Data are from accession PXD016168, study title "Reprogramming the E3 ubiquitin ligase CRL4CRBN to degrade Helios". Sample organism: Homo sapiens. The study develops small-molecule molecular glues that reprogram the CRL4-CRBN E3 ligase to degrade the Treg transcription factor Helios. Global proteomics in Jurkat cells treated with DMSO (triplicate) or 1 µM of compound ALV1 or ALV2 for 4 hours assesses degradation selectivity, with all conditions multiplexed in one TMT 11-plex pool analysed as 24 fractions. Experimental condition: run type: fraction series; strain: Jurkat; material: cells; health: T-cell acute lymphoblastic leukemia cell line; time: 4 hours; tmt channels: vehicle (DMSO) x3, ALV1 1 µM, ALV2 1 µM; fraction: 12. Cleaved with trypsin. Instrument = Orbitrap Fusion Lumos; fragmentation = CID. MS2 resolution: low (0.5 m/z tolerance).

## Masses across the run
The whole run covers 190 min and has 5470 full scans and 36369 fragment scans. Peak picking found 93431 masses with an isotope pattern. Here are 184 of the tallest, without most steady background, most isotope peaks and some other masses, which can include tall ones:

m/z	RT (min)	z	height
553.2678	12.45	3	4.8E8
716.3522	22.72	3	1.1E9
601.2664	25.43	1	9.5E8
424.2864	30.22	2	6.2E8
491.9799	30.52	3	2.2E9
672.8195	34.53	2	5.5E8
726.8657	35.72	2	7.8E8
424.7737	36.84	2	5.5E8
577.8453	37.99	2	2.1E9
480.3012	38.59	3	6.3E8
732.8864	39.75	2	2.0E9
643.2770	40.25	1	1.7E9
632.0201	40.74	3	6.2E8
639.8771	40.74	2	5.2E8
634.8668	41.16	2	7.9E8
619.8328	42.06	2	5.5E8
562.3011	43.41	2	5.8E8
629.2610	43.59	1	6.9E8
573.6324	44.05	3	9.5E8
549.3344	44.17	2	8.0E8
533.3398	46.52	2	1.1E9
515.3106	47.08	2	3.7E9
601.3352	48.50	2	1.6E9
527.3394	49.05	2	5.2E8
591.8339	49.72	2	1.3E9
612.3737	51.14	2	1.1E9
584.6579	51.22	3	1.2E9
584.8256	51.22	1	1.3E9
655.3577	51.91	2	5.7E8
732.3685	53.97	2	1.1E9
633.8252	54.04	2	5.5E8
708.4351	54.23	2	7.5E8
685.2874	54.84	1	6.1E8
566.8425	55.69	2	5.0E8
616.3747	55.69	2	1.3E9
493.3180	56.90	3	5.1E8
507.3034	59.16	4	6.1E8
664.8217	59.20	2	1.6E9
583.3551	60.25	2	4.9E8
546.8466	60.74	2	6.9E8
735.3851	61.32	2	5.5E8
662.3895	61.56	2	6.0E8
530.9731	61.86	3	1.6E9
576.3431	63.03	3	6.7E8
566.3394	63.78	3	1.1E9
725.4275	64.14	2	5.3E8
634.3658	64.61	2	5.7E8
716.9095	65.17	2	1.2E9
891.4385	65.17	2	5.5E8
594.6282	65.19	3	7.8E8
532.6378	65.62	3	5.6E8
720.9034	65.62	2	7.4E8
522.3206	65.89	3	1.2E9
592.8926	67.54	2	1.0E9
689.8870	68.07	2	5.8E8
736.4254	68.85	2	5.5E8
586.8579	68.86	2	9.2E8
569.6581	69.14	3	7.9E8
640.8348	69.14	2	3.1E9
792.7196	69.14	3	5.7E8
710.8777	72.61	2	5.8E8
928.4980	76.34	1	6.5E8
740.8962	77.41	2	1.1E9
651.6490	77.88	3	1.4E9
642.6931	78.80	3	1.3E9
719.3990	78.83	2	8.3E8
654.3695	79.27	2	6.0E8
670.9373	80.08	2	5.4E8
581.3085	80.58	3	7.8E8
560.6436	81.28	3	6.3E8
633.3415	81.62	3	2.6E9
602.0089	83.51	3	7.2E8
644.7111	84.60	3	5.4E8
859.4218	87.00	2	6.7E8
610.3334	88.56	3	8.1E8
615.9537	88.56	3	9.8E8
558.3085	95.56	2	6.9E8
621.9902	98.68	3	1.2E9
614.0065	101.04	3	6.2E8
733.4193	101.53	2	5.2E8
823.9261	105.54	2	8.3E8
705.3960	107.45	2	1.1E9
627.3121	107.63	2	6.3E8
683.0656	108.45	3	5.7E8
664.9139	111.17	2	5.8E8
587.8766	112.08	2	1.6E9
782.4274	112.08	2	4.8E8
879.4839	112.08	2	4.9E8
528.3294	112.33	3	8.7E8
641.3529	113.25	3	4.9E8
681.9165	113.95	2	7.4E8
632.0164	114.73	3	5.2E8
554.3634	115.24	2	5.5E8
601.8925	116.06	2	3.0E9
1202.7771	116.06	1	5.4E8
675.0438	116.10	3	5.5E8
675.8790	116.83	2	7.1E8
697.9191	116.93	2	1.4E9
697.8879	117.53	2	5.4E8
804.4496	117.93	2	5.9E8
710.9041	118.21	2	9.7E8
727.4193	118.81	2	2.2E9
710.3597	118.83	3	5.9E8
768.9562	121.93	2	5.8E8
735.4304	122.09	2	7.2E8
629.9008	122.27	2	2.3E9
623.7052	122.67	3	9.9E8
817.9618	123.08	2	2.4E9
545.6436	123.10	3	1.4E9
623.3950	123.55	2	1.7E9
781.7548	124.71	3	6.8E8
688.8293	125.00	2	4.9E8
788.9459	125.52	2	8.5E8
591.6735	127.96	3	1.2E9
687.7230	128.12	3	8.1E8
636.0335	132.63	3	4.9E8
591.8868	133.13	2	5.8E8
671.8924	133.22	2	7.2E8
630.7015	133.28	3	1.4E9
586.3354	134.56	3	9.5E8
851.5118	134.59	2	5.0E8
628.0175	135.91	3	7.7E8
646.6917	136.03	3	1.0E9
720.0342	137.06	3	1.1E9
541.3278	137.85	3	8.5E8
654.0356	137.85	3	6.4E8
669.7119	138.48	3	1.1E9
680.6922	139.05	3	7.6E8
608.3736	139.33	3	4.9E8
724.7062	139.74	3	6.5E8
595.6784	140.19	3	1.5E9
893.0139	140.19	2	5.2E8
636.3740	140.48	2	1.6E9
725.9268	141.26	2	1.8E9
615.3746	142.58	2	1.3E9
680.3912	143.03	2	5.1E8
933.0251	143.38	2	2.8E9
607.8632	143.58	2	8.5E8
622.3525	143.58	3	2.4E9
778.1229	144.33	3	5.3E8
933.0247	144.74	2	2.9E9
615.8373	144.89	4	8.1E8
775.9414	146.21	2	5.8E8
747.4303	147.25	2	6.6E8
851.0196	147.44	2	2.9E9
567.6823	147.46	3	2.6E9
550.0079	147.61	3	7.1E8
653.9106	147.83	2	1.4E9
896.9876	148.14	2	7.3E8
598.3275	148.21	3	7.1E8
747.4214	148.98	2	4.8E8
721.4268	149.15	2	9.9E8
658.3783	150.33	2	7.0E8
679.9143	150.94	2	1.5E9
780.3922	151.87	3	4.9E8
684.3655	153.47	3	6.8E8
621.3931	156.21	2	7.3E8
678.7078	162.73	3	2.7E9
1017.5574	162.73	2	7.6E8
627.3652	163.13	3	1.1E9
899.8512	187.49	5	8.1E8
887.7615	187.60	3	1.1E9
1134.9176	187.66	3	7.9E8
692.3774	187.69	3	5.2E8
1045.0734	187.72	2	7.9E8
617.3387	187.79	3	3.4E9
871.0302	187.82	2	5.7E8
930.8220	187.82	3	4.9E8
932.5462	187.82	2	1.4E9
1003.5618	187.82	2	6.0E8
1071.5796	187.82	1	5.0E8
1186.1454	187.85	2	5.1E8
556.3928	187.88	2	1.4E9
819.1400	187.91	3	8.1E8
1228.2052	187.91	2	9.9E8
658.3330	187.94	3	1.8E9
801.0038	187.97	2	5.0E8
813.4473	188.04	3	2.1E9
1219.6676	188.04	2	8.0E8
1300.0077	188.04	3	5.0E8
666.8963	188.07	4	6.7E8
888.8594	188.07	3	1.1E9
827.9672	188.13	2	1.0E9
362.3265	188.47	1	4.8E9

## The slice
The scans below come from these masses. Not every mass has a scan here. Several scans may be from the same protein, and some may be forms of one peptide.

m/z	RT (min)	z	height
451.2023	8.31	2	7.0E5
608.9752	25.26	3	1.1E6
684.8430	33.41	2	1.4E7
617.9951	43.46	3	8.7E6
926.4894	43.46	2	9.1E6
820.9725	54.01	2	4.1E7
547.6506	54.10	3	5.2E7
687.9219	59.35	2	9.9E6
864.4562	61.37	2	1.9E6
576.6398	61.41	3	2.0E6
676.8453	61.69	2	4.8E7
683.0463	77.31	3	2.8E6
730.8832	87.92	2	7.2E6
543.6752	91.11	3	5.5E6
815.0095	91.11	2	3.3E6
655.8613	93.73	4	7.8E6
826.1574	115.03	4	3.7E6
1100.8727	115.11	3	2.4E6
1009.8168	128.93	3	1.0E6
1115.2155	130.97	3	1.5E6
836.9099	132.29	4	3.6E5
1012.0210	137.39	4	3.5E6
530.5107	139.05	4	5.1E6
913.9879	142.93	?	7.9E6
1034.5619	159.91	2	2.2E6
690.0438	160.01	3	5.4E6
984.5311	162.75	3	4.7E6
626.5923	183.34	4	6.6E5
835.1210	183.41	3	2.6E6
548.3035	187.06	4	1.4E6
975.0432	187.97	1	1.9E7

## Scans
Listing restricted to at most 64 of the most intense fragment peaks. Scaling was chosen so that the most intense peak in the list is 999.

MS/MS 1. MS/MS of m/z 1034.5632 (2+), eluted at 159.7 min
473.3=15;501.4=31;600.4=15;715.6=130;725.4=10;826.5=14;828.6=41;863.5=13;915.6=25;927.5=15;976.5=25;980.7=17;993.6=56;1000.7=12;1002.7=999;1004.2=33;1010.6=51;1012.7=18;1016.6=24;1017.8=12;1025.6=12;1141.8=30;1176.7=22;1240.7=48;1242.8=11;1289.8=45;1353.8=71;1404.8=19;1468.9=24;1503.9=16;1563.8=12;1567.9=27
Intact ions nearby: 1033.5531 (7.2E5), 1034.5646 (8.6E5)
Fragment matches: b3 at 501.4, b5 at 715.6, y7 at 725.4, y8 at 826.5, b6 at 828.6, b7 at 915.6, b8-H2O at 1010.6, b9 at 1141.8, y12 at 1240.7, b10 at 1242.8, y13 at 1353.8, y14 at 1468.9, y15 at 1567.9
Suggested sequence: [TMT6plex]-TGIVDISILTTGM[Oxidation]SATSR
ID confidence: good, 90%
Source protein: DNA replication licensing factor MCM4 (MCM4, P33991)

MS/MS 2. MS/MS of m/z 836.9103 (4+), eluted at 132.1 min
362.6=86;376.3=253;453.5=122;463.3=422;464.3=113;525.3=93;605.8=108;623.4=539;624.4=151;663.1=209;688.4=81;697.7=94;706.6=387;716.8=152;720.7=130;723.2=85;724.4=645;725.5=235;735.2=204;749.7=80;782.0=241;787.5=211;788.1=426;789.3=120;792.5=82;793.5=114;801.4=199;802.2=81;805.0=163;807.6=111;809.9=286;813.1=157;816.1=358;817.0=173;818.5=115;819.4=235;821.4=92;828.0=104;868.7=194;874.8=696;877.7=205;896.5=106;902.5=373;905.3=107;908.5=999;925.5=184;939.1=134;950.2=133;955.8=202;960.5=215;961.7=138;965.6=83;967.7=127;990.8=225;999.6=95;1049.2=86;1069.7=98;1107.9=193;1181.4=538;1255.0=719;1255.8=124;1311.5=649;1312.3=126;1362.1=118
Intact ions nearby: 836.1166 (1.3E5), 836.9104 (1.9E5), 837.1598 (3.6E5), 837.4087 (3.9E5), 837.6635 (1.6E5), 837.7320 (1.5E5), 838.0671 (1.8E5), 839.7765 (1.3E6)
Fragment matches: y1 at 376.3, b7^2+ at 453.5, y2 at 463.3, y2 iso1 at 464.3, b3 at 525.3, b10^2+ at 605.8, y3 at 623.4, y3 iso1 at 624.4, b11^2+ at 663.1, b12^2+ at 706.6, y4 at 724.4, y4 iso1 at 725.5, b13^2+ at 735.2, b6 at 792.5, y5-H2O at 819.4, b16-H2O^2+ at 868.7, b16^2+ at 877.7, y14^2+ at 939.1, y15^2+ at 967.7, b20^2+ at 1107.9, b21^2+ at 1181.4, b22^2+ at 1255.0, b23^2+ at 1311.5, b24^2+ or y23^2+ at 1362.1
Suggested sequence: [TMT6plex]-HSAPGLLSM[Oxidation]ANSGPSTN[Deamidated]GC[Carbamidomethyl]QFFITC[Carbamidomethyl]SK[TMT6plex]
ID confidence: fair, 80%
Other contenders: [TMT6plex]-HSAPGLLSM[Oxidation]AN[Deamidated]SGPSTNGC[Carbamidomethyl]QFFITC[Carbamidomethyl]SK[TMT6plex], speculative, 5%
The fragments leave the site open.
Source protein: Peptidyl-prolyl cis-trans isomerase H (PPIH, O43447)

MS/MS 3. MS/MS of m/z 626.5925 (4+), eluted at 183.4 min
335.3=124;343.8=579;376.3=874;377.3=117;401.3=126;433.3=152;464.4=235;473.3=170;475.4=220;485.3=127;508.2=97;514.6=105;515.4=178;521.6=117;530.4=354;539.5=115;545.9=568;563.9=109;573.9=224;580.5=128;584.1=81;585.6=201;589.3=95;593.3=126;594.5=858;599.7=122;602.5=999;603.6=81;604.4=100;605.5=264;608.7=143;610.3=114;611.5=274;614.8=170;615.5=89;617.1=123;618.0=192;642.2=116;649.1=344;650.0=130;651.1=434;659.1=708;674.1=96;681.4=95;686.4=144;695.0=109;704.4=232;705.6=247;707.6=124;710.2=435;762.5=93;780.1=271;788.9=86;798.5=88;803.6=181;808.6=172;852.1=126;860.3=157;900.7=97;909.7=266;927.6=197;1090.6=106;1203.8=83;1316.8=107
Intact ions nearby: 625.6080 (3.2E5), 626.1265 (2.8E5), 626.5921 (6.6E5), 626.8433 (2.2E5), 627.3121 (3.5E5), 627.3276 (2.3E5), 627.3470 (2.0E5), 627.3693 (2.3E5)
Fragment matches: y4^2+ at 343.8, y1 at 376.3, y1 iso1 at 377.3, y7^2+ at 473.3, y2 at 475.4, b3 at 515.4, y8^2+ at 530.4, b8^2+ at 545.9, y3 at 589.3, y9^2+ at 594.5, b9^2+ at 602.5, y10^2+ at 651.1, b10^2+ at 659.1, b5-H2O at 681.4, y4 at 686.4, y11^2+ at 707.6, b12^2+ or y12-H2O^2+ at 780.1, y12^2+ at 788.9, b6 at 798.5, b13^2+ at 808.6, b14^2+ at 852.1, b15-H2O^2+ at 900.7, b15^2+ or b7-H2O at 909.7, b7 at 927.6, b8 at 1090.6, b9 at 1203.8, b10 at 1316.8
Suggested sequence: [TMT6plex]-GDIPSVEYLLQNGSDPNVK[TMT6plex]
ID confidence: firm, 99%
Source protein: BRCA1-associated RING domain protein 1 (BARD1, Q99728)

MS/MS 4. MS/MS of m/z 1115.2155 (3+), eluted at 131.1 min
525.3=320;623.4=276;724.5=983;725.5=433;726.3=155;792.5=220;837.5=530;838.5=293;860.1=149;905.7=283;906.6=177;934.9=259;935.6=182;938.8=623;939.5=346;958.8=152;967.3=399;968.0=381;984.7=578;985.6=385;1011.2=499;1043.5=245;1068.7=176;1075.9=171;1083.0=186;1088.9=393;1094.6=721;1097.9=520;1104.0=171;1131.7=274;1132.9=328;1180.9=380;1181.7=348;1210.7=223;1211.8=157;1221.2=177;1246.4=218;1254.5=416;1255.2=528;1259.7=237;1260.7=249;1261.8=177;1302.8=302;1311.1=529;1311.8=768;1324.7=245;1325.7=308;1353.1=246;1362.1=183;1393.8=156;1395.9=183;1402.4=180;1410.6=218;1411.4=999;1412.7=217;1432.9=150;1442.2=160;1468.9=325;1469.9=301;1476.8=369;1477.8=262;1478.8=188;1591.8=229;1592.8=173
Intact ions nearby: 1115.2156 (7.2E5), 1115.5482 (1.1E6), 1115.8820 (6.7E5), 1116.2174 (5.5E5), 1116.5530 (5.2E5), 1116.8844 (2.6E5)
Fragment matches: b3 at 525.3, y3 at 623.4, y4 at 724.5, y4 iso1 at 725.5, b6 at 792.5, y5 at 837.5, y5 iso1 at 838.5, b7 at 905.7, b7 iso1 at 906.6, b17^2+ at 934.9, y14^2+ at 938.8, y15^2+ at 967.3, y6 at 984.7, y6 iso1 at 985.6, y7 at 1131.7, b21^2+ at 1180.9, b10 at 1210.7, b10 iso1 at 1211.8, b22^2+ at 1254.5, y8 at 1259.7, b23^2+ at 1311.1, y23^2+ at 1362.1, b12-H2O at 1393.8, y24^2+ at 1410.6, b13 at 1468.9, b13 iso1 at 1469.9, y10 at 1476.8, y10 iso1 at 1477.8
Suggested sequence: [TMT6plex]-HSAPGLLSM[Oxidation]ANSGPSTNGC[Carbamidomethyl]QFFITC[Carbamidomethyl]SK[TMT6plex]
ID confidence: firm, 99%
Source protein: Peptidyl-prolyl cis-trans isomerase H (PPIH, O43447)

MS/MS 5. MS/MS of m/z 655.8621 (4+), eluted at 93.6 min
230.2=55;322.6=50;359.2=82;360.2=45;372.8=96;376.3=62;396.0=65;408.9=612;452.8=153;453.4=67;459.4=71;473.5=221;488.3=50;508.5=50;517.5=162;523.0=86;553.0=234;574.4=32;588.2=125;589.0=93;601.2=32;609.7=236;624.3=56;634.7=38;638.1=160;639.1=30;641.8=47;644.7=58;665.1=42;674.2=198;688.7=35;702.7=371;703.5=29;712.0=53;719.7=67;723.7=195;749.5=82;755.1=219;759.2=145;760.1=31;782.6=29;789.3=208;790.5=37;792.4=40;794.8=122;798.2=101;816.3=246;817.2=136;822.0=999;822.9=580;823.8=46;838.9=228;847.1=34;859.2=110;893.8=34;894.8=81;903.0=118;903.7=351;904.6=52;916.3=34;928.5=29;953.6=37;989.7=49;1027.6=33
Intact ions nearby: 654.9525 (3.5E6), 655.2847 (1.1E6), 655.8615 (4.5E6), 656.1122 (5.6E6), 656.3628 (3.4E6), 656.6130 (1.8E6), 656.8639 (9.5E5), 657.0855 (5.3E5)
Fragment matches: b1 at 359.2, y1 at 376.3, b5^2+ at 408.9, y4^2+ at 452.8, b6^2+ at 473.5, b2 at 488.3, y5^2+ at 517.5, b7^2+ at 523.0, y6^2+ at 553.0, b8^2+ at 588.2, y7^2+ at 609.7, b9^2+ at 638.1, y8^2+ at 674.2, b10^2+ at 702.7, y9^2+ at 723.7, y16^3+ at 755.1, b11^2+ at 759.2, y10^2+ at 789.3, b12^2+ at 794.8, b5 at 816.3, b5 iso1 at 817.2, y11^2+ at 838.9, b13^2+ at 859.2, y12^2+ at 903.0, b6-NH3 at 928.5
Suggested sequence: [TMT6plex]-EERGDEVMVELAENGK[TMT6plex]K[TMT6plex]
ID confidence: firm, 99%
Source protein: Myosin-10 (MYH10, P35580)

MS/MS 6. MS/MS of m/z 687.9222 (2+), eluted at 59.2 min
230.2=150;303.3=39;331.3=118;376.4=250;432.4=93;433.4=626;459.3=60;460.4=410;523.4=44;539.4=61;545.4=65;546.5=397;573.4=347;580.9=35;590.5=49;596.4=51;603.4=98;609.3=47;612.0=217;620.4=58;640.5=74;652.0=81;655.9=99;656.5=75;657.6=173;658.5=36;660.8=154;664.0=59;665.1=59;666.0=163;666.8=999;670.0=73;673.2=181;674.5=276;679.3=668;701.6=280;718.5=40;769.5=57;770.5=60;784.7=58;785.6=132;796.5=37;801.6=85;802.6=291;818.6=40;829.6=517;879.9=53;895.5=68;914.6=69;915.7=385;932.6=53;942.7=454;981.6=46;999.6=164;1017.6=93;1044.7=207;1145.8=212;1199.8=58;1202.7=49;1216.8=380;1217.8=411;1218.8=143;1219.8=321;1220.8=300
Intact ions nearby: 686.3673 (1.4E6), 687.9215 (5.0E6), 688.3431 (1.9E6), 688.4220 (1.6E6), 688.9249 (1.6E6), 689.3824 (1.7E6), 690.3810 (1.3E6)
Fragment matches: a1 at 303.3, b1 at 331.3, y1 at 376.4, a2 at 432.4, y2 at 433.4, b2 at 460.4, a3 at 545.4, y3 at 546.5, b3 at 573.4, y4-H2O at 656.5, y4-NH3 at 657.6, y4-NH3 iso1 at 658.5, y4 at 674.5, parent-H2O^2+ at 679.3, b4 at 701.6, y5-H2O at 784.7, y5-NH3 at 785.6, y5 at 802.6, b5 at 829.6, a6 at 914.6, y6 at 915.7, b6 at 942.7, b7-H2O at 981.6, b7 at 999.6, y7 at 1044.7
Suggested sequence: [TMT6plex]-TELQQIGK[TMT6plex]
ID confidence: firm, 99%
Source protein: Terminal uridylyltransferase 4 (TUT4, Q5TAX3)

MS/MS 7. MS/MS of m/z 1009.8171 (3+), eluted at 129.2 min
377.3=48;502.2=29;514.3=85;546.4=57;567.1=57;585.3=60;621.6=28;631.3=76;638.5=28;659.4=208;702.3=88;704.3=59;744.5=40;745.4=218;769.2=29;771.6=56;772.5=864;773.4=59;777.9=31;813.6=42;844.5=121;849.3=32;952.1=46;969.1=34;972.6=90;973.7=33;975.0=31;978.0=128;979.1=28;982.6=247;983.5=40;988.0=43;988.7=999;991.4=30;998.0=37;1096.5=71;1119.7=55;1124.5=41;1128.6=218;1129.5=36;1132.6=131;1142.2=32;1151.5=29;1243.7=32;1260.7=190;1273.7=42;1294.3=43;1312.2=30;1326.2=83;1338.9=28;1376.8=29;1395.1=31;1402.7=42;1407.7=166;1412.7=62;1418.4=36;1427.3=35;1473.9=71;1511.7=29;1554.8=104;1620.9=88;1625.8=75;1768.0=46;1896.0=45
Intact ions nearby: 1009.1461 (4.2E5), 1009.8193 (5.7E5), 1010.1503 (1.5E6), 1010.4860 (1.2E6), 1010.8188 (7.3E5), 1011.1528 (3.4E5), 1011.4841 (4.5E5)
Fragment matches: y3 at 377.3, y4 at 514.3, b3 at 546.4, y5 at 585.3, b4 at 659.4, y11^2+ at 704.3, a5 at 744.5, y6 at 745.4, b5 at 772.5, b5 iso1 at 773.4, y12^2+ at 777.9, y13^2+ at 813.6, y7 at 844.5, y8 at 972.6, y8 iso1 at 973.7, y18-H2O^2+ at 1119.7, y18^2+ at 1128.6, y9 at 1132.6, b17^2+ at 1142.2, y10-NH3 at 1243.7, y10 at 1260.7, b9 at 1273.7, b20^2+ at 1326.2, b21^2+ at 1376.8, b10 at 1402.7, y11 at 1407.7, b22-H2O^2+ at 1418.4, b22^2+ at 1427.3, b11 at 1473.9, y12 at 1554.8, b12 at 1620.9, y13 at 1625.8, b13 at 1768.0, b14 at 1896.0
Suggested sequence: [TMT6plex]-TSQLIPEM[Oxidation]QEAFFQC[Carbamidomethyl]QVC[Carbamidomethyl]AHTTR
ID confidence: firm, 99%
Source protein: DNA replication licensing factor MCM4 (MCM4, P33991)

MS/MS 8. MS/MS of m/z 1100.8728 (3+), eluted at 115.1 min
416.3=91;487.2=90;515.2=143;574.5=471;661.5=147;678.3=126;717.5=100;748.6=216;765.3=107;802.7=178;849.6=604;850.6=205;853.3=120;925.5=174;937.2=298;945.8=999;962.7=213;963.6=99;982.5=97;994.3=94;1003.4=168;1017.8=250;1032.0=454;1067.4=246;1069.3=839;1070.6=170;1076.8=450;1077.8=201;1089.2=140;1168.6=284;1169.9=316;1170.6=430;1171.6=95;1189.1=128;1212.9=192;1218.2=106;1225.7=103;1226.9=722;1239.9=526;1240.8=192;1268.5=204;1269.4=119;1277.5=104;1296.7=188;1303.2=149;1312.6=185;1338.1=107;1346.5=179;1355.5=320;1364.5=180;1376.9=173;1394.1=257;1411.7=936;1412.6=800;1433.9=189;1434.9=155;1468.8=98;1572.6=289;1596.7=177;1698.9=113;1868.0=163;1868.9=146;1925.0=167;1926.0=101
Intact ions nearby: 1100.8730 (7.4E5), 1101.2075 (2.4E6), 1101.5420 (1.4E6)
Fragment matches: b2 at 416.3, y3 at 574.5, y4 at 661.5, b4 at 678.3, y11^2+ at 717.5, y5 at 748.6, y13^2+ at 802.7, y6 at 849.6, y6 iso1 at 850.6, y14^2+ at 853.3, b6 at 925.5, y16^2+ at 945.8, y7 at 962.7, y7 iso1 at 963.6, b7 at 982.5, y17-H2O^2+ at 994.3, y17^2+ at 1003.4, y19^2+ at 1067.4, y8 at 1076.8, y8 iso1 at 1077.8, b8 at 1168.6, b20^2+ at 1169.9, y21^2+ at 1189.1, b9 at 1225.7, b21^2+ at 1226.9, y9 at 1239.9, y9 iso1 at 1240.8, b22^2+ at 1277.5, b10 at 1296.7, y23-H2O^2+ at 1303.2, b24^2+ at 1364.5, y10 at 1376.9, y24^2+ at 1394.1, b11 at 1411.7, b11 iso1 at 1412.6, y11 at 1433.9, y11 iso1 at 1434.9, b12 at 1468.8, b13 at 1596.7, b16 at 1868.0, b16 iso1 at 1868.9, b17 at 1925.0, b17 iso1 at 1926.0
Suggested sequence: [TMT6plex]-GEVYSC[Carbamidomethyl]GWGADGQTGLGHYNITSSPTK[TMT6plex]
ID confidence: firm, 99%
Source protein: RCC1-like G exchanging factor-like protein (RCC1L, Q96I51)

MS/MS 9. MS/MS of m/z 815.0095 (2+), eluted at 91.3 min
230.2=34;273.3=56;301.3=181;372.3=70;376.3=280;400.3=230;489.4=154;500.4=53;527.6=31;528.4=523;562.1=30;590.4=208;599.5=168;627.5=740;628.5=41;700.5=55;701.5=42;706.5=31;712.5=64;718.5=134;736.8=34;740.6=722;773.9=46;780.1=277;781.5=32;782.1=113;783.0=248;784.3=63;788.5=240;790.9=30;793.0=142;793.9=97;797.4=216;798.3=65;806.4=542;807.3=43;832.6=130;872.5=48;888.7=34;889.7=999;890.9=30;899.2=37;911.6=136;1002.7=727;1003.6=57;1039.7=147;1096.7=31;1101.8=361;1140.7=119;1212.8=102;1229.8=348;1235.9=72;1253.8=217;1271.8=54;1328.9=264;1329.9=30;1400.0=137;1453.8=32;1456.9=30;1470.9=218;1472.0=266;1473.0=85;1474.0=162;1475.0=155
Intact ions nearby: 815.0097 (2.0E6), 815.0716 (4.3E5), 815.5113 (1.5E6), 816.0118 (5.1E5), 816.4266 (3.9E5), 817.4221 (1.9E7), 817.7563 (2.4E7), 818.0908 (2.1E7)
Fragment matches: a1 at 273.3, b1 at 301.3, a2 at 372.3, y1 at 376.3, b2 at 400.3, y2 at 489.4, a3 at 500.4, b3 at 528.4, y3 at 590.4, a4 at 599.5, b4 at 627.5, b4 iso1 at 628.5, y4-H2O at 700.5, a5 at 712.5, y4 at 718.5, b5 at 740.6, parent-H2O^2+ at 806.4, y5 at 832.6, y6-NH3 at 872.5, y6 at 889.7, b7 at 911.6, y7 at 1002.7, y7 iso1 at 1003.6, b8 at 1039.7, y8 at 1101.8, b9 at 1140.7, y9-NH3 at 1212.8, y9 at 1229.8, b10-H2O at 1235.9, b10 at 1253.8, y10 at 1328.9, y10 iso1 at 1329.9
Suggested sequence: [TMT6plex]-AVQVIGNQTLK[TMT6plex]
ID confidence: firm, 99%
Source protein: Terminal uridylyltransferase 4 (TUT4, Q5TAX3)

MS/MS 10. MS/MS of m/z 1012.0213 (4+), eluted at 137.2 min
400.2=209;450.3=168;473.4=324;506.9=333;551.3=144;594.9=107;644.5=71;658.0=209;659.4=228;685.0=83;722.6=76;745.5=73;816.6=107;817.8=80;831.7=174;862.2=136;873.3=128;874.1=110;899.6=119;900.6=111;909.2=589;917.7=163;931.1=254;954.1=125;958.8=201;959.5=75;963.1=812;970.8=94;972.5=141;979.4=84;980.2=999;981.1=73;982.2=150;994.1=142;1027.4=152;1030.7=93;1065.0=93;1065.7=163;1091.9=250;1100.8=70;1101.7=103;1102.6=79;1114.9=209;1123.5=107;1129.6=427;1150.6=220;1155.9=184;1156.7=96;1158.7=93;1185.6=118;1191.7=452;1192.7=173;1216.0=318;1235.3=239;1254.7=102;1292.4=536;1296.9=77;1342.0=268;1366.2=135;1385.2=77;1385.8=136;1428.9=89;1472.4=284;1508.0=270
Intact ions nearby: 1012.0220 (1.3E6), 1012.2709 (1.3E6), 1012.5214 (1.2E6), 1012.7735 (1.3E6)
Fragment matches: b2 at 400.2, y2 at 473.4, y8^2+ or b9^2+ at 551.3, b4 at 644.5, y10^2+ at 658.0, y4 at 659.4, b5 at 745.5, b6 at 816.6, b7-H2O at 899.6, y15^2+ at 909.2, b7 at 917.7, y16^2+ at 958.8, y7 at 972.5, b27^3+ or y26^3+ at 982.2, y17^2+ at 1027.4, b8 at 1030.7, b19^2+ at 1065.0, y18^2+ at 1091.9, y30^3+ at 1100.8, y8 or b9 at 1101.7, b20^2+ at 1114.9, b31^3+ at 1129.6, b21^2+ at 1150.6, y19^2+ at 1155.9, y20^2+ at 1191.7, y33^3+ at 1216.0, y21^2+ or b23-H2O^2+ at 1235.3, y22^2+ at 1292.4, y23^2+ at 1342.0, b25^2+ at 1366.2, y25^2+ at 1428.9, y26^2+ or b27^2+ at 1472.4, y27^2+ at 1508.0
Suggested sequence: [TMT6plex]-GIPFTATLASSSVNSAEEHVASTNEGREPTDSVPK[TMT6plex] picked at isotope +1
ID confidence: firm, 98%
Source protein: DNA excision repair protein ERCC-5 (ERCC5, P28715)

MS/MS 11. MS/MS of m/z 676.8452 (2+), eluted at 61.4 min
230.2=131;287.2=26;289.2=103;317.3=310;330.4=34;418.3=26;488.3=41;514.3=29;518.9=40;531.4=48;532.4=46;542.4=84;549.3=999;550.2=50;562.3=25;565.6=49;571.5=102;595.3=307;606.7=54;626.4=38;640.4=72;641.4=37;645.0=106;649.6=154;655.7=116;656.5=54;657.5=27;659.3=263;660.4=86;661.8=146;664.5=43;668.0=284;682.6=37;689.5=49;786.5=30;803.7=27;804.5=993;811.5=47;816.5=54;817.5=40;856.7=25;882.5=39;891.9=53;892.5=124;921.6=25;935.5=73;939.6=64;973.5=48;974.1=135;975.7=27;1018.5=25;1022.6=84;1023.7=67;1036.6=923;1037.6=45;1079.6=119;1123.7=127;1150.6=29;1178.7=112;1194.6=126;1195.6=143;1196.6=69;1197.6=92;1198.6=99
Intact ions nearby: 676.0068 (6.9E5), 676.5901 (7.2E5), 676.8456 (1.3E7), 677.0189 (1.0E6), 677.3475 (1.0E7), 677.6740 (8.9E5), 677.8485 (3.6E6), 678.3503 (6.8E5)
Fragment matches: a1 at 289.2, b1 at 317.3, y4 at 418.3, a4 at 514.3, y10^2+ at 518.9, y5-H2O at 531.4, b4 at 542.4, y5 at 549.3, y5 iso1 at 550.2, y6 at 664.5, parent-H2O^2+ at 668.0, b5 at 689.5, b6-H2O at 786.5, b6 at 804.5, y7 at 811.5, y8 at 882.5, y9-H2O at 921.6, b7 at 935.5, y9 at 939.6, y10-H2O at 1018.5, b8 at 1022.6, b8 iso1 at 1023.7, y10 at 1036.6, y10 iso1 at 1037.6, b9 at 1079.6, a10 at 1150.6, b10 at 1178.7
Suggested sequence: [TMT6plex]-SPGAFDMSGVR
ID confidence: firm, 99%
Source protein: Epsin-1 (EPN1, Q9Y6I3)

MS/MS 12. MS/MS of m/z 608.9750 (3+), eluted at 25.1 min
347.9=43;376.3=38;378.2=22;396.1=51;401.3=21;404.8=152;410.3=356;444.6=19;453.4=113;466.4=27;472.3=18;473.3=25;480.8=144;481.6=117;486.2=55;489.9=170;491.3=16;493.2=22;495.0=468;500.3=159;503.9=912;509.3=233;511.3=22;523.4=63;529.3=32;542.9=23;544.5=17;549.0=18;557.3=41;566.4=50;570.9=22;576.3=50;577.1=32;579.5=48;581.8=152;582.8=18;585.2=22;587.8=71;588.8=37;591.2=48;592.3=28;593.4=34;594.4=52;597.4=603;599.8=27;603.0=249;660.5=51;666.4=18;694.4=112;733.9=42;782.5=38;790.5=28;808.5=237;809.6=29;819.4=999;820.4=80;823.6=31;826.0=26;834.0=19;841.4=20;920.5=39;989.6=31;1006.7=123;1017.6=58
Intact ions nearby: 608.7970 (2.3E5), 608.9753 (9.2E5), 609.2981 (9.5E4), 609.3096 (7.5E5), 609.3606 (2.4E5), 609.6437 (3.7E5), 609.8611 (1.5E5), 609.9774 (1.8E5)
Fragment matches: b5^2+ at 404.8, y7^2+ at 410.3, b6^2+ at 453.4, b2 at 466.4, b7-H2O^2+ at 495.0, y9-H2O^2+ at 500.3, b7^2+ at 503.9, y9^2+ at 509.3, y10^2+ at 566.4, y5-NH3 at 576.3, b3 at 579.5, y5 at 593.4, parent-H2O^3+ at 603.0, b4 at 694.4, b5 at 808.5, b5 iso1 at 809.6, y7 at 819.4, y7 iso1 at 820.4, b13^2+ at 826.0, y8 at 920.5, b7-NH3 at 989.6, b7 at 1006.7, y9 at 1017.6
Suggested sequence: [TMT6plex]-HVLDNPTPEM[Oxidation]EAAR
ID confidence: firm, 99%
Source protein: SLAIN motif-containing protein 1 (SLAIN1, Q8ND83)

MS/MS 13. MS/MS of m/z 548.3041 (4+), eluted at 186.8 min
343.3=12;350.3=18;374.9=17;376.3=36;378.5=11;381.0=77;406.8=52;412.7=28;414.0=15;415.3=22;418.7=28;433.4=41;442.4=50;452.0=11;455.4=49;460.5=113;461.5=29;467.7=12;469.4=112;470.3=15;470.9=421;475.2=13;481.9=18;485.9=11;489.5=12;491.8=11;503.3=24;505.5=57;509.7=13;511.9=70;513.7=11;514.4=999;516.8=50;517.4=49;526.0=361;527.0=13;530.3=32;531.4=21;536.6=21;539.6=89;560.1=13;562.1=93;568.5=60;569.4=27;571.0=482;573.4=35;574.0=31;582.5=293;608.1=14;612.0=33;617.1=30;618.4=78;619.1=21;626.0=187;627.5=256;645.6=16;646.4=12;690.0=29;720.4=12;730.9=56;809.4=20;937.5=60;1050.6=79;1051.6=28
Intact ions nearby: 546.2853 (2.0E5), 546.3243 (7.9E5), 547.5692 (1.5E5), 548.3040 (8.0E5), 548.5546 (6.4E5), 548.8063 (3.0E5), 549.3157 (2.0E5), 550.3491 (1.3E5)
Fragment matches: y1 at 376.3, y5^2+ at 406.8, b7^2+ at 469.4, y7^2+ at 470.9, y8^2+ at 514.4, b8^2+ at 526.0, y9-H2O^2+ or b15-H2O^3+ at 562.1, y9^2+ at 571.0, b9^2+ at 582.5, b10^2+ at 626.0, y10^2+ at 627.5, b12^2+ at 690.0, b7 at 937.5, b8 at 1050.6, b8 iso1 at 1051.6
Suggested sequence: TFHIFYQLLSGAGEHLK[TMT6plex]
ID confidence: firm, 99%
Source protein: Myosin-10 (MYH10, P35580)

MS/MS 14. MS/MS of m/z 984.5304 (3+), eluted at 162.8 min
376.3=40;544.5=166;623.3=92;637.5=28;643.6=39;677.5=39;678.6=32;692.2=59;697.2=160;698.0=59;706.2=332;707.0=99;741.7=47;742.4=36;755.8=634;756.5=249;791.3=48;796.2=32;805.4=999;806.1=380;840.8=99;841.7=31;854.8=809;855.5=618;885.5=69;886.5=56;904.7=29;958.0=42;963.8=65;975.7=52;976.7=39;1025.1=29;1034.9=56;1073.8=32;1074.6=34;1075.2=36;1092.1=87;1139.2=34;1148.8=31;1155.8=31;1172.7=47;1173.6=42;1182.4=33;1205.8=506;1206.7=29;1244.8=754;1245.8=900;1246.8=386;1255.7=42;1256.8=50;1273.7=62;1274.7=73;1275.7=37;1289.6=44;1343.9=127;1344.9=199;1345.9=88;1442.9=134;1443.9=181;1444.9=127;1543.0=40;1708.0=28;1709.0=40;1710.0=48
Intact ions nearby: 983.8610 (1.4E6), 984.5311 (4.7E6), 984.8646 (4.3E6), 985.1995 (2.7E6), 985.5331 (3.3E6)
Fragment matches: y1 at 376.3, b3 at 623.3, y4 at 677.5, b10-H2O^2+ at 697.2, b10^2+ at 706.2, a4 at 742.4, b11^2+ at 755.8, y5 or b12^2+ at 805.4, b13^2+ at 854.8, b5 at 885.5, y6 at 904.7, y7 at 975.7, y7 iso1 at 976.7, b8 at 1172.7, b8 iso1 at 1173.6, y10 at 1244.8, b9-H2O at 1255.7, b9 at 1273.7, y11 at 1343.9, y12 at 1442.9, b13 at 1708.0
Suggested sequence: [TMT6plex]-YTEFDSTVTHVVVPGDAVQSTLK[TMT6plex]
ID confidence: firm, 99%
Source protein: BRCA1-associated RING domain protein 1 (BARD1, Q99728)

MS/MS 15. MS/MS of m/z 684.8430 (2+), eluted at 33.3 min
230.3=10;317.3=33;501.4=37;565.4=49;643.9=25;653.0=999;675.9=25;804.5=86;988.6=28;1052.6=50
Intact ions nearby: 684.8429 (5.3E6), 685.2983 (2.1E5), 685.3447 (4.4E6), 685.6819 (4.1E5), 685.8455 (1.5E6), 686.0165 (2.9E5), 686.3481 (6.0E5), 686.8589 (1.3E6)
Relative to scan 11, the neutral mass is about 16.00 Da heavier. The peaks in common include scan 11's b1 and b6. Moved by the same mass: that scan's y5 to 565.4, y10 to 1052.6.
Fragment matches: b1 at 317.3, y5 at 565.4, parent-H2O^2+ at 675.9, b6 at 804.5, y10 at 1052.6
Suggested sequence: [TMT6plex]-SPGAFDM[Oxidation]SGVR
ID confidence: tentative, 60%
Source protein: Epsin-1 (EPN1, Q9Y6I3), if the peptide is right

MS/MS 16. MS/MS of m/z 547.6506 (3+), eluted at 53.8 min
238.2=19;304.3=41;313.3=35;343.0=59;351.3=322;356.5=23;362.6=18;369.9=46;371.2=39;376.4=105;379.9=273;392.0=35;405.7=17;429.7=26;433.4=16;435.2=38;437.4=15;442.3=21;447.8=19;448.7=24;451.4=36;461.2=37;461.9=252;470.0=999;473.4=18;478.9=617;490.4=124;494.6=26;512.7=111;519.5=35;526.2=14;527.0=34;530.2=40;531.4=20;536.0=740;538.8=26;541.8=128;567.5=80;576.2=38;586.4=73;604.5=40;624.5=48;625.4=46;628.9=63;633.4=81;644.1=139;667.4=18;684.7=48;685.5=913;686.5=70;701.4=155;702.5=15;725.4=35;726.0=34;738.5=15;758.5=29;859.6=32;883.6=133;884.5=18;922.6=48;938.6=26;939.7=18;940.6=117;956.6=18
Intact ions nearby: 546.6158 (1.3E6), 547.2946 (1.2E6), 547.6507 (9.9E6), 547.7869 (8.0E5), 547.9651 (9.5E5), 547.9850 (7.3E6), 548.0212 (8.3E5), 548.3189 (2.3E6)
Fragment matches: y4^2+ at 351.3, y1 at 376.4, y5^2+ at 379.9, b6^2+ at 442.3, b7-H2O^2+ at 461.9, y7-H2O^2+ at 470.0, y7^2+ at 478.9, y2 at 490.4, parent-H2O^3+ at 541.8, y3 at 604.5, b10^2+ at 633.4, b4 at 685.5, b4 iso1 at 686.5, y4 at 701.4, y4 iso1 at 702.5, y5 at 758.5, y6 at 859.6, b6 at 883.6, b6 iso1 at 884.5, b7-H2O at 922.6, y7-H2O at 938.6, y7-H2O iso1 at 939.7, b7 at 940.6, y7 at 956.6
Suggested sequence: [TMT6plex]-IENVPTGPNNK[TMT6plex]
ID confidence: firm, 99%
Source protein: Peptidyl-prolyl cis-trans isomerase H (PPIH, O43447)

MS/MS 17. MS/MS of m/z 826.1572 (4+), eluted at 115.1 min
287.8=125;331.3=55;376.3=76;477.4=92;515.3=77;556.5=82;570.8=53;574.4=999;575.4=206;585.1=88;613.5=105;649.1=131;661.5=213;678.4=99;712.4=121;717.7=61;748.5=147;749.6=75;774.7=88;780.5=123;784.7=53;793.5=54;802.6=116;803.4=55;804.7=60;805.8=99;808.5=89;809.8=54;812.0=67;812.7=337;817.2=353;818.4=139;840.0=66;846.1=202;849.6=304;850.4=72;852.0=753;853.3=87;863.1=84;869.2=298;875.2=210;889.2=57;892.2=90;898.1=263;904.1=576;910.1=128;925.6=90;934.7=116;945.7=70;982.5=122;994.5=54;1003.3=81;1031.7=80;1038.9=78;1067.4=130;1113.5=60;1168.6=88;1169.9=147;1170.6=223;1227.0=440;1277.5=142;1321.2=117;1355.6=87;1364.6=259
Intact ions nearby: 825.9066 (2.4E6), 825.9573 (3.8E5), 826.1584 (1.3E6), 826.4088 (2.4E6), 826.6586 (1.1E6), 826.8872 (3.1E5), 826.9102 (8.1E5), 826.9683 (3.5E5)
Fragment matches: y3^2+ at 287.8, y4^2+ at 331.3, y1 at 376.3, y2 at 477.4, b3 at 515.3, y3-H2O at 556.5, y3 at 574.4, y3 iso1 at 575.4, b9^2+ at 613.5, y4 at 661.5, b4 at 678.4, y11^2+ at 717.7, y5 at 748.5, y5 iso1 at 749.6, y13-H2O^2+ at 793.5, y13^2+ at 802.6, y6 at 849.6, y6 iso1 at 850.4, b15-H2O^2+ or y23-H2O^3+ at 869.2, y23^3+ at 875.2, b16-H2O^2+ or b6 at 925.6, b16^2+ at 934.7, b7 at 982.5, y17^2+ at 1003.3, b18^2+ at 1031.7, y18^2+ at 1038.9, y19^2+ at 1067.4, b8 at 1168.6, b21^2+ at 1227.0, b22^2+ at 1277.5
Suggested sequence: [TMT6plex]-GEVYSC[Carbamidomethyl]GWGADGQTGLGHYNITSSPTK[TMT6plex] picked at isotope +1
ID confidence: tentative, 40%
Other contenders: [TMT6plex]-GEVYSC[Carbamidomethyl]GWGADGQTGLGHYN[Deamidated]ITSSPTK[TMT6plex], speculative, 35%; [TMT6plex]-GEVYSC[Carbamidomethyl]GWGADGQ[Deamidated]TGLGHYNITSSPTK[TMT6plex], speculative, 20%
A deamidated peptide is hard to tell from a heavier isotope of the unmodified one.
Source protein: RCC1-like G exchanging factor-like protein (RCC1L, Q96I51)

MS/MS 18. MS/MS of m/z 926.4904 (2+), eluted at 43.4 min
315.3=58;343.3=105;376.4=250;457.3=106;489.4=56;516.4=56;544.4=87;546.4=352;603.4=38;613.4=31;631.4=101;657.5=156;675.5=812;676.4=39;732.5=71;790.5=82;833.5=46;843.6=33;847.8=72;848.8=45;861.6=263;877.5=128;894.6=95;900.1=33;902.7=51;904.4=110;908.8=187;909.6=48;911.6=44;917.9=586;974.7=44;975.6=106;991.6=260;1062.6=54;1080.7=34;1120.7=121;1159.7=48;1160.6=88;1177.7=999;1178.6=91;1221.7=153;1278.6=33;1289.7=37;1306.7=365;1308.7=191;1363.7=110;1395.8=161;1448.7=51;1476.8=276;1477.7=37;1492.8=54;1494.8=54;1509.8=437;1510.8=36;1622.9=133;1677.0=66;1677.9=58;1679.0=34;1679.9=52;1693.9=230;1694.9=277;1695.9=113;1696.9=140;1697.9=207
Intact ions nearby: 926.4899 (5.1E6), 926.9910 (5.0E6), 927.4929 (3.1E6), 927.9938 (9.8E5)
Fragment matches: a1 at 315.3, b1 at 343.3, y1 at 376.4, b2 at 457.3, y2 at 489.4, a3 at 516.4, b3 at 544.4, y3 at 546.4, a4 at 603.4, b4-H2O at 613.4, b4 at 631.4, y4-H2O at 657.5, y4 at 675.5, y4 iso1 at 676.4, b5 at 732.5, y5 at 790.5, a6 at 833.5, b6-H2O at 843.6, b6 at 861.6, y6 at 877.5, parent-H2O^2+ at 917.9, y7-NH3 at 974.7, b7 at 975.6, y7 at 991.6, b8 at 1062.6, y8 at 1120.7, b9-H2O at 1159.7, b9-NH3 at 1160.6, b9 at 1177.7, b9 iso1 at 1178.6, y9 at 1221.7, a10 at 1278.6, b10-NH3 at 1289.7, b10 at 1306.7, y10 at 1308.7, b11 at 1363.7, y11 at 1395.8, a12 at 1448.7, b12 at 1476.8, b12 iso1 at 1477.7, y12-NH3 at 1492.8, y12 at 1509.8, y12 iso1 at 1510.8
Suggested sequence: [TMT6plex]-INSSTENSDEGLK[TMT6plex]
ID confidence: firm, 99%
Source protein: DNA excision repair protein ERCC-5 (ERCC5, P28715)

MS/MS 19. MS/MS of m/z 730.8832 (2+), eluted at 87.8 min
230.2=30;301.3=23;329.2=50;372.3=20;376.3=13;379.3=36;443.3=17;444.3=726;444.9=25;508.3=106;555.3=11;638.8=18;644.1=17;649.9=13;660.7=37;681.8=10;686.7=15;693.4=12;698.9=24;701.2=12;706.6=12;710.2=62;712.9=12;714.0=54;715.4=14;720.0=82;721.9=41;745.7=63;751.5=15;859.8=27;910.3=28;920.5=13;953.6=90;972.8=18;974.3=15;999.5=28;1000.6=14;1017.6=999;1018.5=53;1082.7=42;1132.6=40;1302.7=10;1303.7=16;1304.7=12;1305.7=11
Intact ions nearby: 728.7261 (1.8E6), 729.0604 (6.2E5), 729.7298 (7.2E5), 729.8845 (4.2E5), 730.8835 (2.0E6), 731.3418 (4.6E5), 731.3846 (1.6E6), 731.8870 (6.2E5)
Fragment matches: a1 at 301.3, b1 at 329.2, y3 at 379.3, b2 at 444.3, y4 at 508.3, parent-H2O^2+ at 721.9, b5 at 751.5, b7 at 953.6, y9-H2O at 999.5, y9 at 1017.6, y9 iso1 at 1018.5, b8 at 1082.7, y10 at 1132.6
Suggested sequence: [TMT6plex]-VDPPISDEFGR
ID confidence: firm, 99%
Source protein: La-related protein 1B (LARP1B, Q659C4)

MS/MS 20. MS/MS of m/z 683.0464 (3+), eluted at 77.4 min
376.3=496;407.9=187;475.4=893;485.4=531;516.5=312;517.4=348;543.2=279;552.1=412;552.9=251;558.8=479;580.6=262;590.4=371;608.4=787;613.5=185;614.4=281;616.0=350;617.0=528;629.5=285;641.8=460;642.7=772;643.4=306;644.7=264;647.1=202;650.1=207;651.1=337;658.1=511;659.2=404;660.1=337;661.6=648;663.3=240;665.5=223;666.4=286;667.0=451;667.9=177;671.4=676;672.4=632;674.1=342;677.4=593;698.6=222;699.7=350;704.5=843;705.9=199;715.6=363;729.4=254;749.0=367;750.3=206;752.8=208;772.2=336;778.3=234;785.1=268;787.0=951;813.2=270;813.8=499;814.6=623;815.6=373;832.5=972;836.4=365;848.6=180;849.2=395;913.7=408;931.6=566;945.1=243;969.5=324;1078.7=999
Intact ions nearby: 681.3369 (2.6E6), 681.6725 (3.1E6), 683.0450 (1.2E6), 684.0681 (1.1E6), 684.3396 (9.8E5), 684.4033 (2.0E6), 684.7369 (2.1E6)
Fragment matches: y1 at 376.3, y2 at 475.4, y7^2+ at 558.8, y3 at 590.4, y8^2+ or b9^2+ at 608.4, y9-H2O^2+ at 650.1, parent-H2O^3+ at 677.4, y4 at 704.5, b11^2+ at 729.4, y11^2+ at 752.8, b12^2+ at 787.0, y5 or b6 at 832.5, b13^2+ at 836.4, b7 at 931.6, y6 at 969.5, b8 at 1078.7
Suggested sequence: [TMT6plex]-LAETSTVFHQNDVK[TMT6plex]
ID confidence: firm, 99%
Source protein: Transmembrane protein 70, mitochondrial (TMEM70, Q9BUB7)

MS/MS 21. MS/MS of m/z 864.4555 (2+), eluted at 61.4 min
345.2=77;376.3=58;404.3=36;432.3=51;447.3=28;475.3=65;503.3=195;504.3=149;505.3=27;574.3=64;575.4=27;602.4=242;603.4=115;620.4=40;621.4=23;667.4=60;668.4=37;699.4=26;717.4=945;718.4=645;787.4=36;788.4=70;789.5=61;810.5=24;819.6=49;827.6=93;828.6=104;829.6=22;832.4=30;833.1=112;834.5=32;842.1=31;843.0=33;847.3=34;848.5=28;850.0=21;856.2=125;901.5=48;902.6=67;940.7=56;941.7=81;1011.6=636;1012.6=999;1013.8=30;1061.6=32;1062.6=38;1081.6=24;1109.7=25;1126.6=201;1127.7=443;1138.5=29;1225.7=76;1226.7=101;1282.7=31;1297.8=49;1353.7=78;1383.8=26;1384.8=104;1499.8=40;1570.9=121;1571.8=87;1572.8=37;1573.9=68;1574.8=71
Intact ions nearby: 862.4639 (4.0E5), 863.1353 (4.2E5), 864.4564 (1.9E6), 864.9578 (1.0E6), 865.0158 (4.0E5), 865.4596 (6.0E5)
Fragment matches: b1 at 345.2, y1 at 376.3, a2 at 404.3, b2 at 432.3, y2 at 447.3, a3 at 475.3, b3 at 503.3, a4 at 574.3, b4 at 602.4, b4 iso1 at 603.4, y4 at 667.4, b5-H2O at 699.4, b5 at 717.4, b6 at 788.4, y5-NH3 at 810.5, y5 at 827.6, b7 at 901.5, y7 at 1011.6, b8 at 1061.6, y8 at 1126.6, y9 at 1225.7, y11 at 1383.8
Suggested sequence: [TMT6plex]-DSAVN[Deamidated]AIC[Carbamidomethyl]YGAK[TMT6plex]
ID confidence: firm, 99%
Source protein: H/ACA ribonucleoprotein complex subunit DKC1 (DKC1, O60832)

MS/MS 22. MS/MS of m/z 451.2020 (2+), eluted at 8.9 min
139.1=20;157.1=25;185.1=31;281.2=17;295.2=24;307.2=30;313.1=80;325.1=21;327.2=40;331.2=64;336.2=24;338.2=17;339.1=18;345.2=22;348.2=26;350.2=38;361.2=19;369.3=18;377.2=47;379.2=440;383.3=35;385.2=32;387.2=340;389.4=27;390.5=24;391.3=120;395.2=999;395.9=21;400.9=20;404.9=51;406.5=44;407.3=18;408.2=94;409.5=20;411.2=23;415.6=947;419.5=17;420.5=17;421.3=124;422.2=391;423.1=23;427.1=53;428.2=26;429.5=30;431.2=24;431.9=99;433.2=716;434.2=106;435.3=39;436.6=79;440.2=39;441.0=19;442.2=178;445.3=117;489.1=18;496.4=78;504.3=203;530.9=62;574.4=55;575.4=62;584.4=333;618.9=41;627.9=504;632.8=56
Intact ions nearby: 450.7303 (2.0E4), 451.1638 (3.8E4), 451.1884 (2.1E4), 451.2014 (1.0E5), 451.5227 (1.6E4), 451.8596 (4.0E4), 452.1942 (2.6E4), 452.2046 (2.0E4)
Fragment matches: no ion series assigned
Suggested sequence: unknown

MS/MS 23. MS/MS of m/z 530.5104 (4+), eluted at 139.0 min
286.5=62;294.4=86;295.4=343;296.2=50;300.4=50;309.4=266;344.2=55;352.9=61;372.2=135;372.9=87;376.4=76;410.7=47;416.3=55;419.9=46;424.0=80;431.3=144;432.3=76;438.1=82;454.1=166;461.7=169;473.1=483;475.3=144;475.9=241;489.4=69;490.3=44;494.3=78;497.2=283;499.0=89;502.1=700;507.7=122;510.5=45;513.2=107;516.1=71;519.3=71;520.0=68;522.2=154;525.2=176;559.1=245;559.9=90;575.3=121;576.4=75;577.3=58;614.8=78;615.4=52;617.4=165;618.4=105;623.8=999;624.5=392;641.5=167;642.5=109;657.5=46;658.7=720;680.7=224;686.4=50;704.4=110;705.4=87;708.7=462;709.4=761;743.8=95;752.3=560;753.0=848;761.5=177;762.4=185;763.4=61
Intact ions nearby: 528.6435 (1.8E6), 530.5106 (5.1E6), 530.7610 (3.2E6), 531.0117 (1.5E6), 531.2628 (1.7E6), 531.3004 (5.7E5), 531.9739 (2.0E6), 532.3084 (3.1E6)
Fragment matches: b1 at 344.2, b2 at 431.3, y8^2+ at 559.1, b3 at 617.4, y9^2+ at 623.8, b9^2+ at 641.5, b4-H2O at 686.4, b4 at 704.4, y11^2+ at 708.7, y12^2+ at 752.3, b5 at 761.5
Suggested sequence: [TMT6plex]-NSWSGIEDYFHHLER
ID confidence: good, 95%
Source protein: Protein Aster-A (GRAMD1A, Q96CP6)

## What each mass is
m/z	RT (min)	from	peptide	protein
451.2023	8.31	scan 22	unlabelled	-
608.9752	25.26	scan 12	[TMT6plex]-HVLDNPTPEM[Oxidation]EAAR	SLAIN1
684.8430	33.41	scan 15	[TMT6plex]-SPGAFDM[Oxidation]SGVR (uncertain)	EPN1, if the peptide is right
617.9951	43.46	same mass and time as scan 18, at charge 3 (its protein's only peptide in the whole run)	[TMT6plex]-INSSTENSDEGLK[TMT6plex]	ERCC5 (rests on one peptide)
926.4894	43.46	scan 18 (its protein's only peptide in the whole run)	[TMT6plex]-INSSTENSDEGLK[TMT6plex]	ERCC5 (rests on one peptide)
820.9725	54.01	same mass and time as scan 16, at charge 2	[TMT6plex]-IENVPTGPNNK[TMT6plex]	PPIH
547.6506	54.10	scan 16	[TMT6plex]-IENVPTGPNNK[TMT6plex]	PPIH
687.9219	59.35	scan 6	[TMT6plex]-TELQQIGK[TMT6plex]	TUT4
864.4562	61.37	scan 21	[TMT6plex]-DSAVN[Deamidated]AIC[Carbamidomethyl]YGAK[TMT6plex]	DKC1
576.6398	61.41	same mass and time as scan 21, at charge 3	[TMT6plex]-DSAVN[Deamidated]AIC[Carbamidomethyl]YGAK[TMT6plex]	DKC1
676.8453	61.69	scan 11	[TMT6plex]-SPGAFDMSGVR	EPN1
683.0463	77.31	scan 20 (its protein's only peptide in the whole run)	[TMT6plex]-LAETSTVFHQNDVK[TMT6plex]	TMEM70 (rests on one peptide)
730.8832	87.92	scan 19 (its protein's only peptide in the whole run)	[TMT6plex]-VDPPISDEFGR	LARP1B (rests on one peptide)
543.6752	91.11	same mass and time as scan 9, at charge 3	[TMT6plex]-AVQVIGNQTLK[TMT6plex]	TUT4
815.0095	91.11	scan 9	[TMT6plex]-AVQVIGNQTLK[TMT6plex]	TUT4
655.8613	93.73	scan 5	[TMT6plex]-EERGDEVMVELAENGK[TMT6plex]K[TMT6plex]	MYH10
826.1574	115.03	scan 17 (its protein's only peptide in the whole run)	[TMT6plex]-GEVYSC[Carbamidomethyl]GWGADGQTGLGHYNITSSPTK[TMT6plex] picked at isotope +1 (uncertain)	RCC1L (rests on one peptide)
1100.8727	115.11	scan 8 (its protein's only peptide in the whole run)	[TMT6plex]-GEVYSC[Carbamidomethyl]GWGADGQTGLGHYNITSSPTK[TMT6plex]	RCC1L (rests on one peptide)
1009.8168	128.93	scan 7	[TMT6plex]-TSQLIPEM[Oxidation]QEAFFQC[Carbamidomethyl]QVC[Carbamidomethyl]AHTTR	MCM4
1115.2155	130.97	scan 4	[TMT6plex]-HSAPGLLSM[Oxidation]ANSGPSTNGC[Carbamidomethyl]QFFITC[Carbamidomethyl]SK[TMT6plex]	PPIH
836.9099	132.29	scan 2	[TMT6plex]-HSAPGLLSM[Oxidation]ANSGPSTN[Deamidated]GC[Carbamidomethyl]QFFITC[Carbamidomethyl]SK[TMT6plex] (site uncertain)	PPIH
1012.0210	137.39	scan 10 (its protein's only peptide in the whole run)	[TMT6plex]-GIPFTATLASSSVNSAEEHVASTNEGREPTDSVPK[TMT6plex] picked at isotope +1	ERCC5 (rests on one peptide)
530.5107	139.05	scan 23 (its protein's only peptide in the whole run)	[TMT6plex]-NSWSGIEDYFHHLER	GRAMD1A (rests on one peptide)
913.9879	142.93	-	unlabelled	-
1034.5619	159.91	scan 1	[TMT6plex]-TGIVDISILTTGM[Oxidation]SATSR	MCM4
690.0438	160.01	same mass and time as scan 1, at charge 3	[TMT6plex]-TGIVDISILTTGM[Oxidation]SATSR	MCM4
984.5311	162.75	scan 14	[TMT6plex]-YTEFDSTVTHVVVPGDAVQSTLK[TMT6plex]	BARD1
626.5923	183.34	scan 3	[TMT6plex]-GDIPSVEYLLQNGSDPNVK[TMT6plex]	BARD1
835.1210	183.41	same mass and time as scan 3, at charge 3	[TMT6plex]-GDIPSVEYLLQNGSDPNVK[TMT6plex]	BARD1
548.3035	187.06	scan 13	TFHIFYQLLSGAGEHLK[TMT6plex]	MYH10
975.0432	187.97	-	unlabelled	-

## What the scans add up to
- Scans 1 and 7: 2 peptides of DNA replication licensing factor MCM4 (MCM4, P33991). These scans cover residues 292-314 and 778-795 of its 863 residues.
- Scans 2, 4 and 16: 2 peptides of Peptidyl-prolyl cis-trans isomerase H (PPIH, O43447). These scans cover residues 104-130 and 154-164 of its 177 residues.
- Scans 3 and 14: 2 peptides of BRCA1-associated RING domain protein 1 (BARD1, Q99728). These scans cover residues 439-457 and 597-619 of its 777 residues.
- Scans 5 and 13: 2 peptides of Myosin-10 (MYH10, P35580). These scans cover residues 52-68 and 280-296 of its 1976 residues.
- Scans 6 and 9: 2 peptides of Terminal uridylyltransferase 4 (TUT4, Q5TAX3). These scans cover residues 25-35 and 175-182 of its 1644 residues.
- Scans 10 and 18: 2 peptides of DNA excision repair protein ERCC-5 (ERCC5, P28715). These scans cover residues 421-433 and 439-473 of its 1186 residues.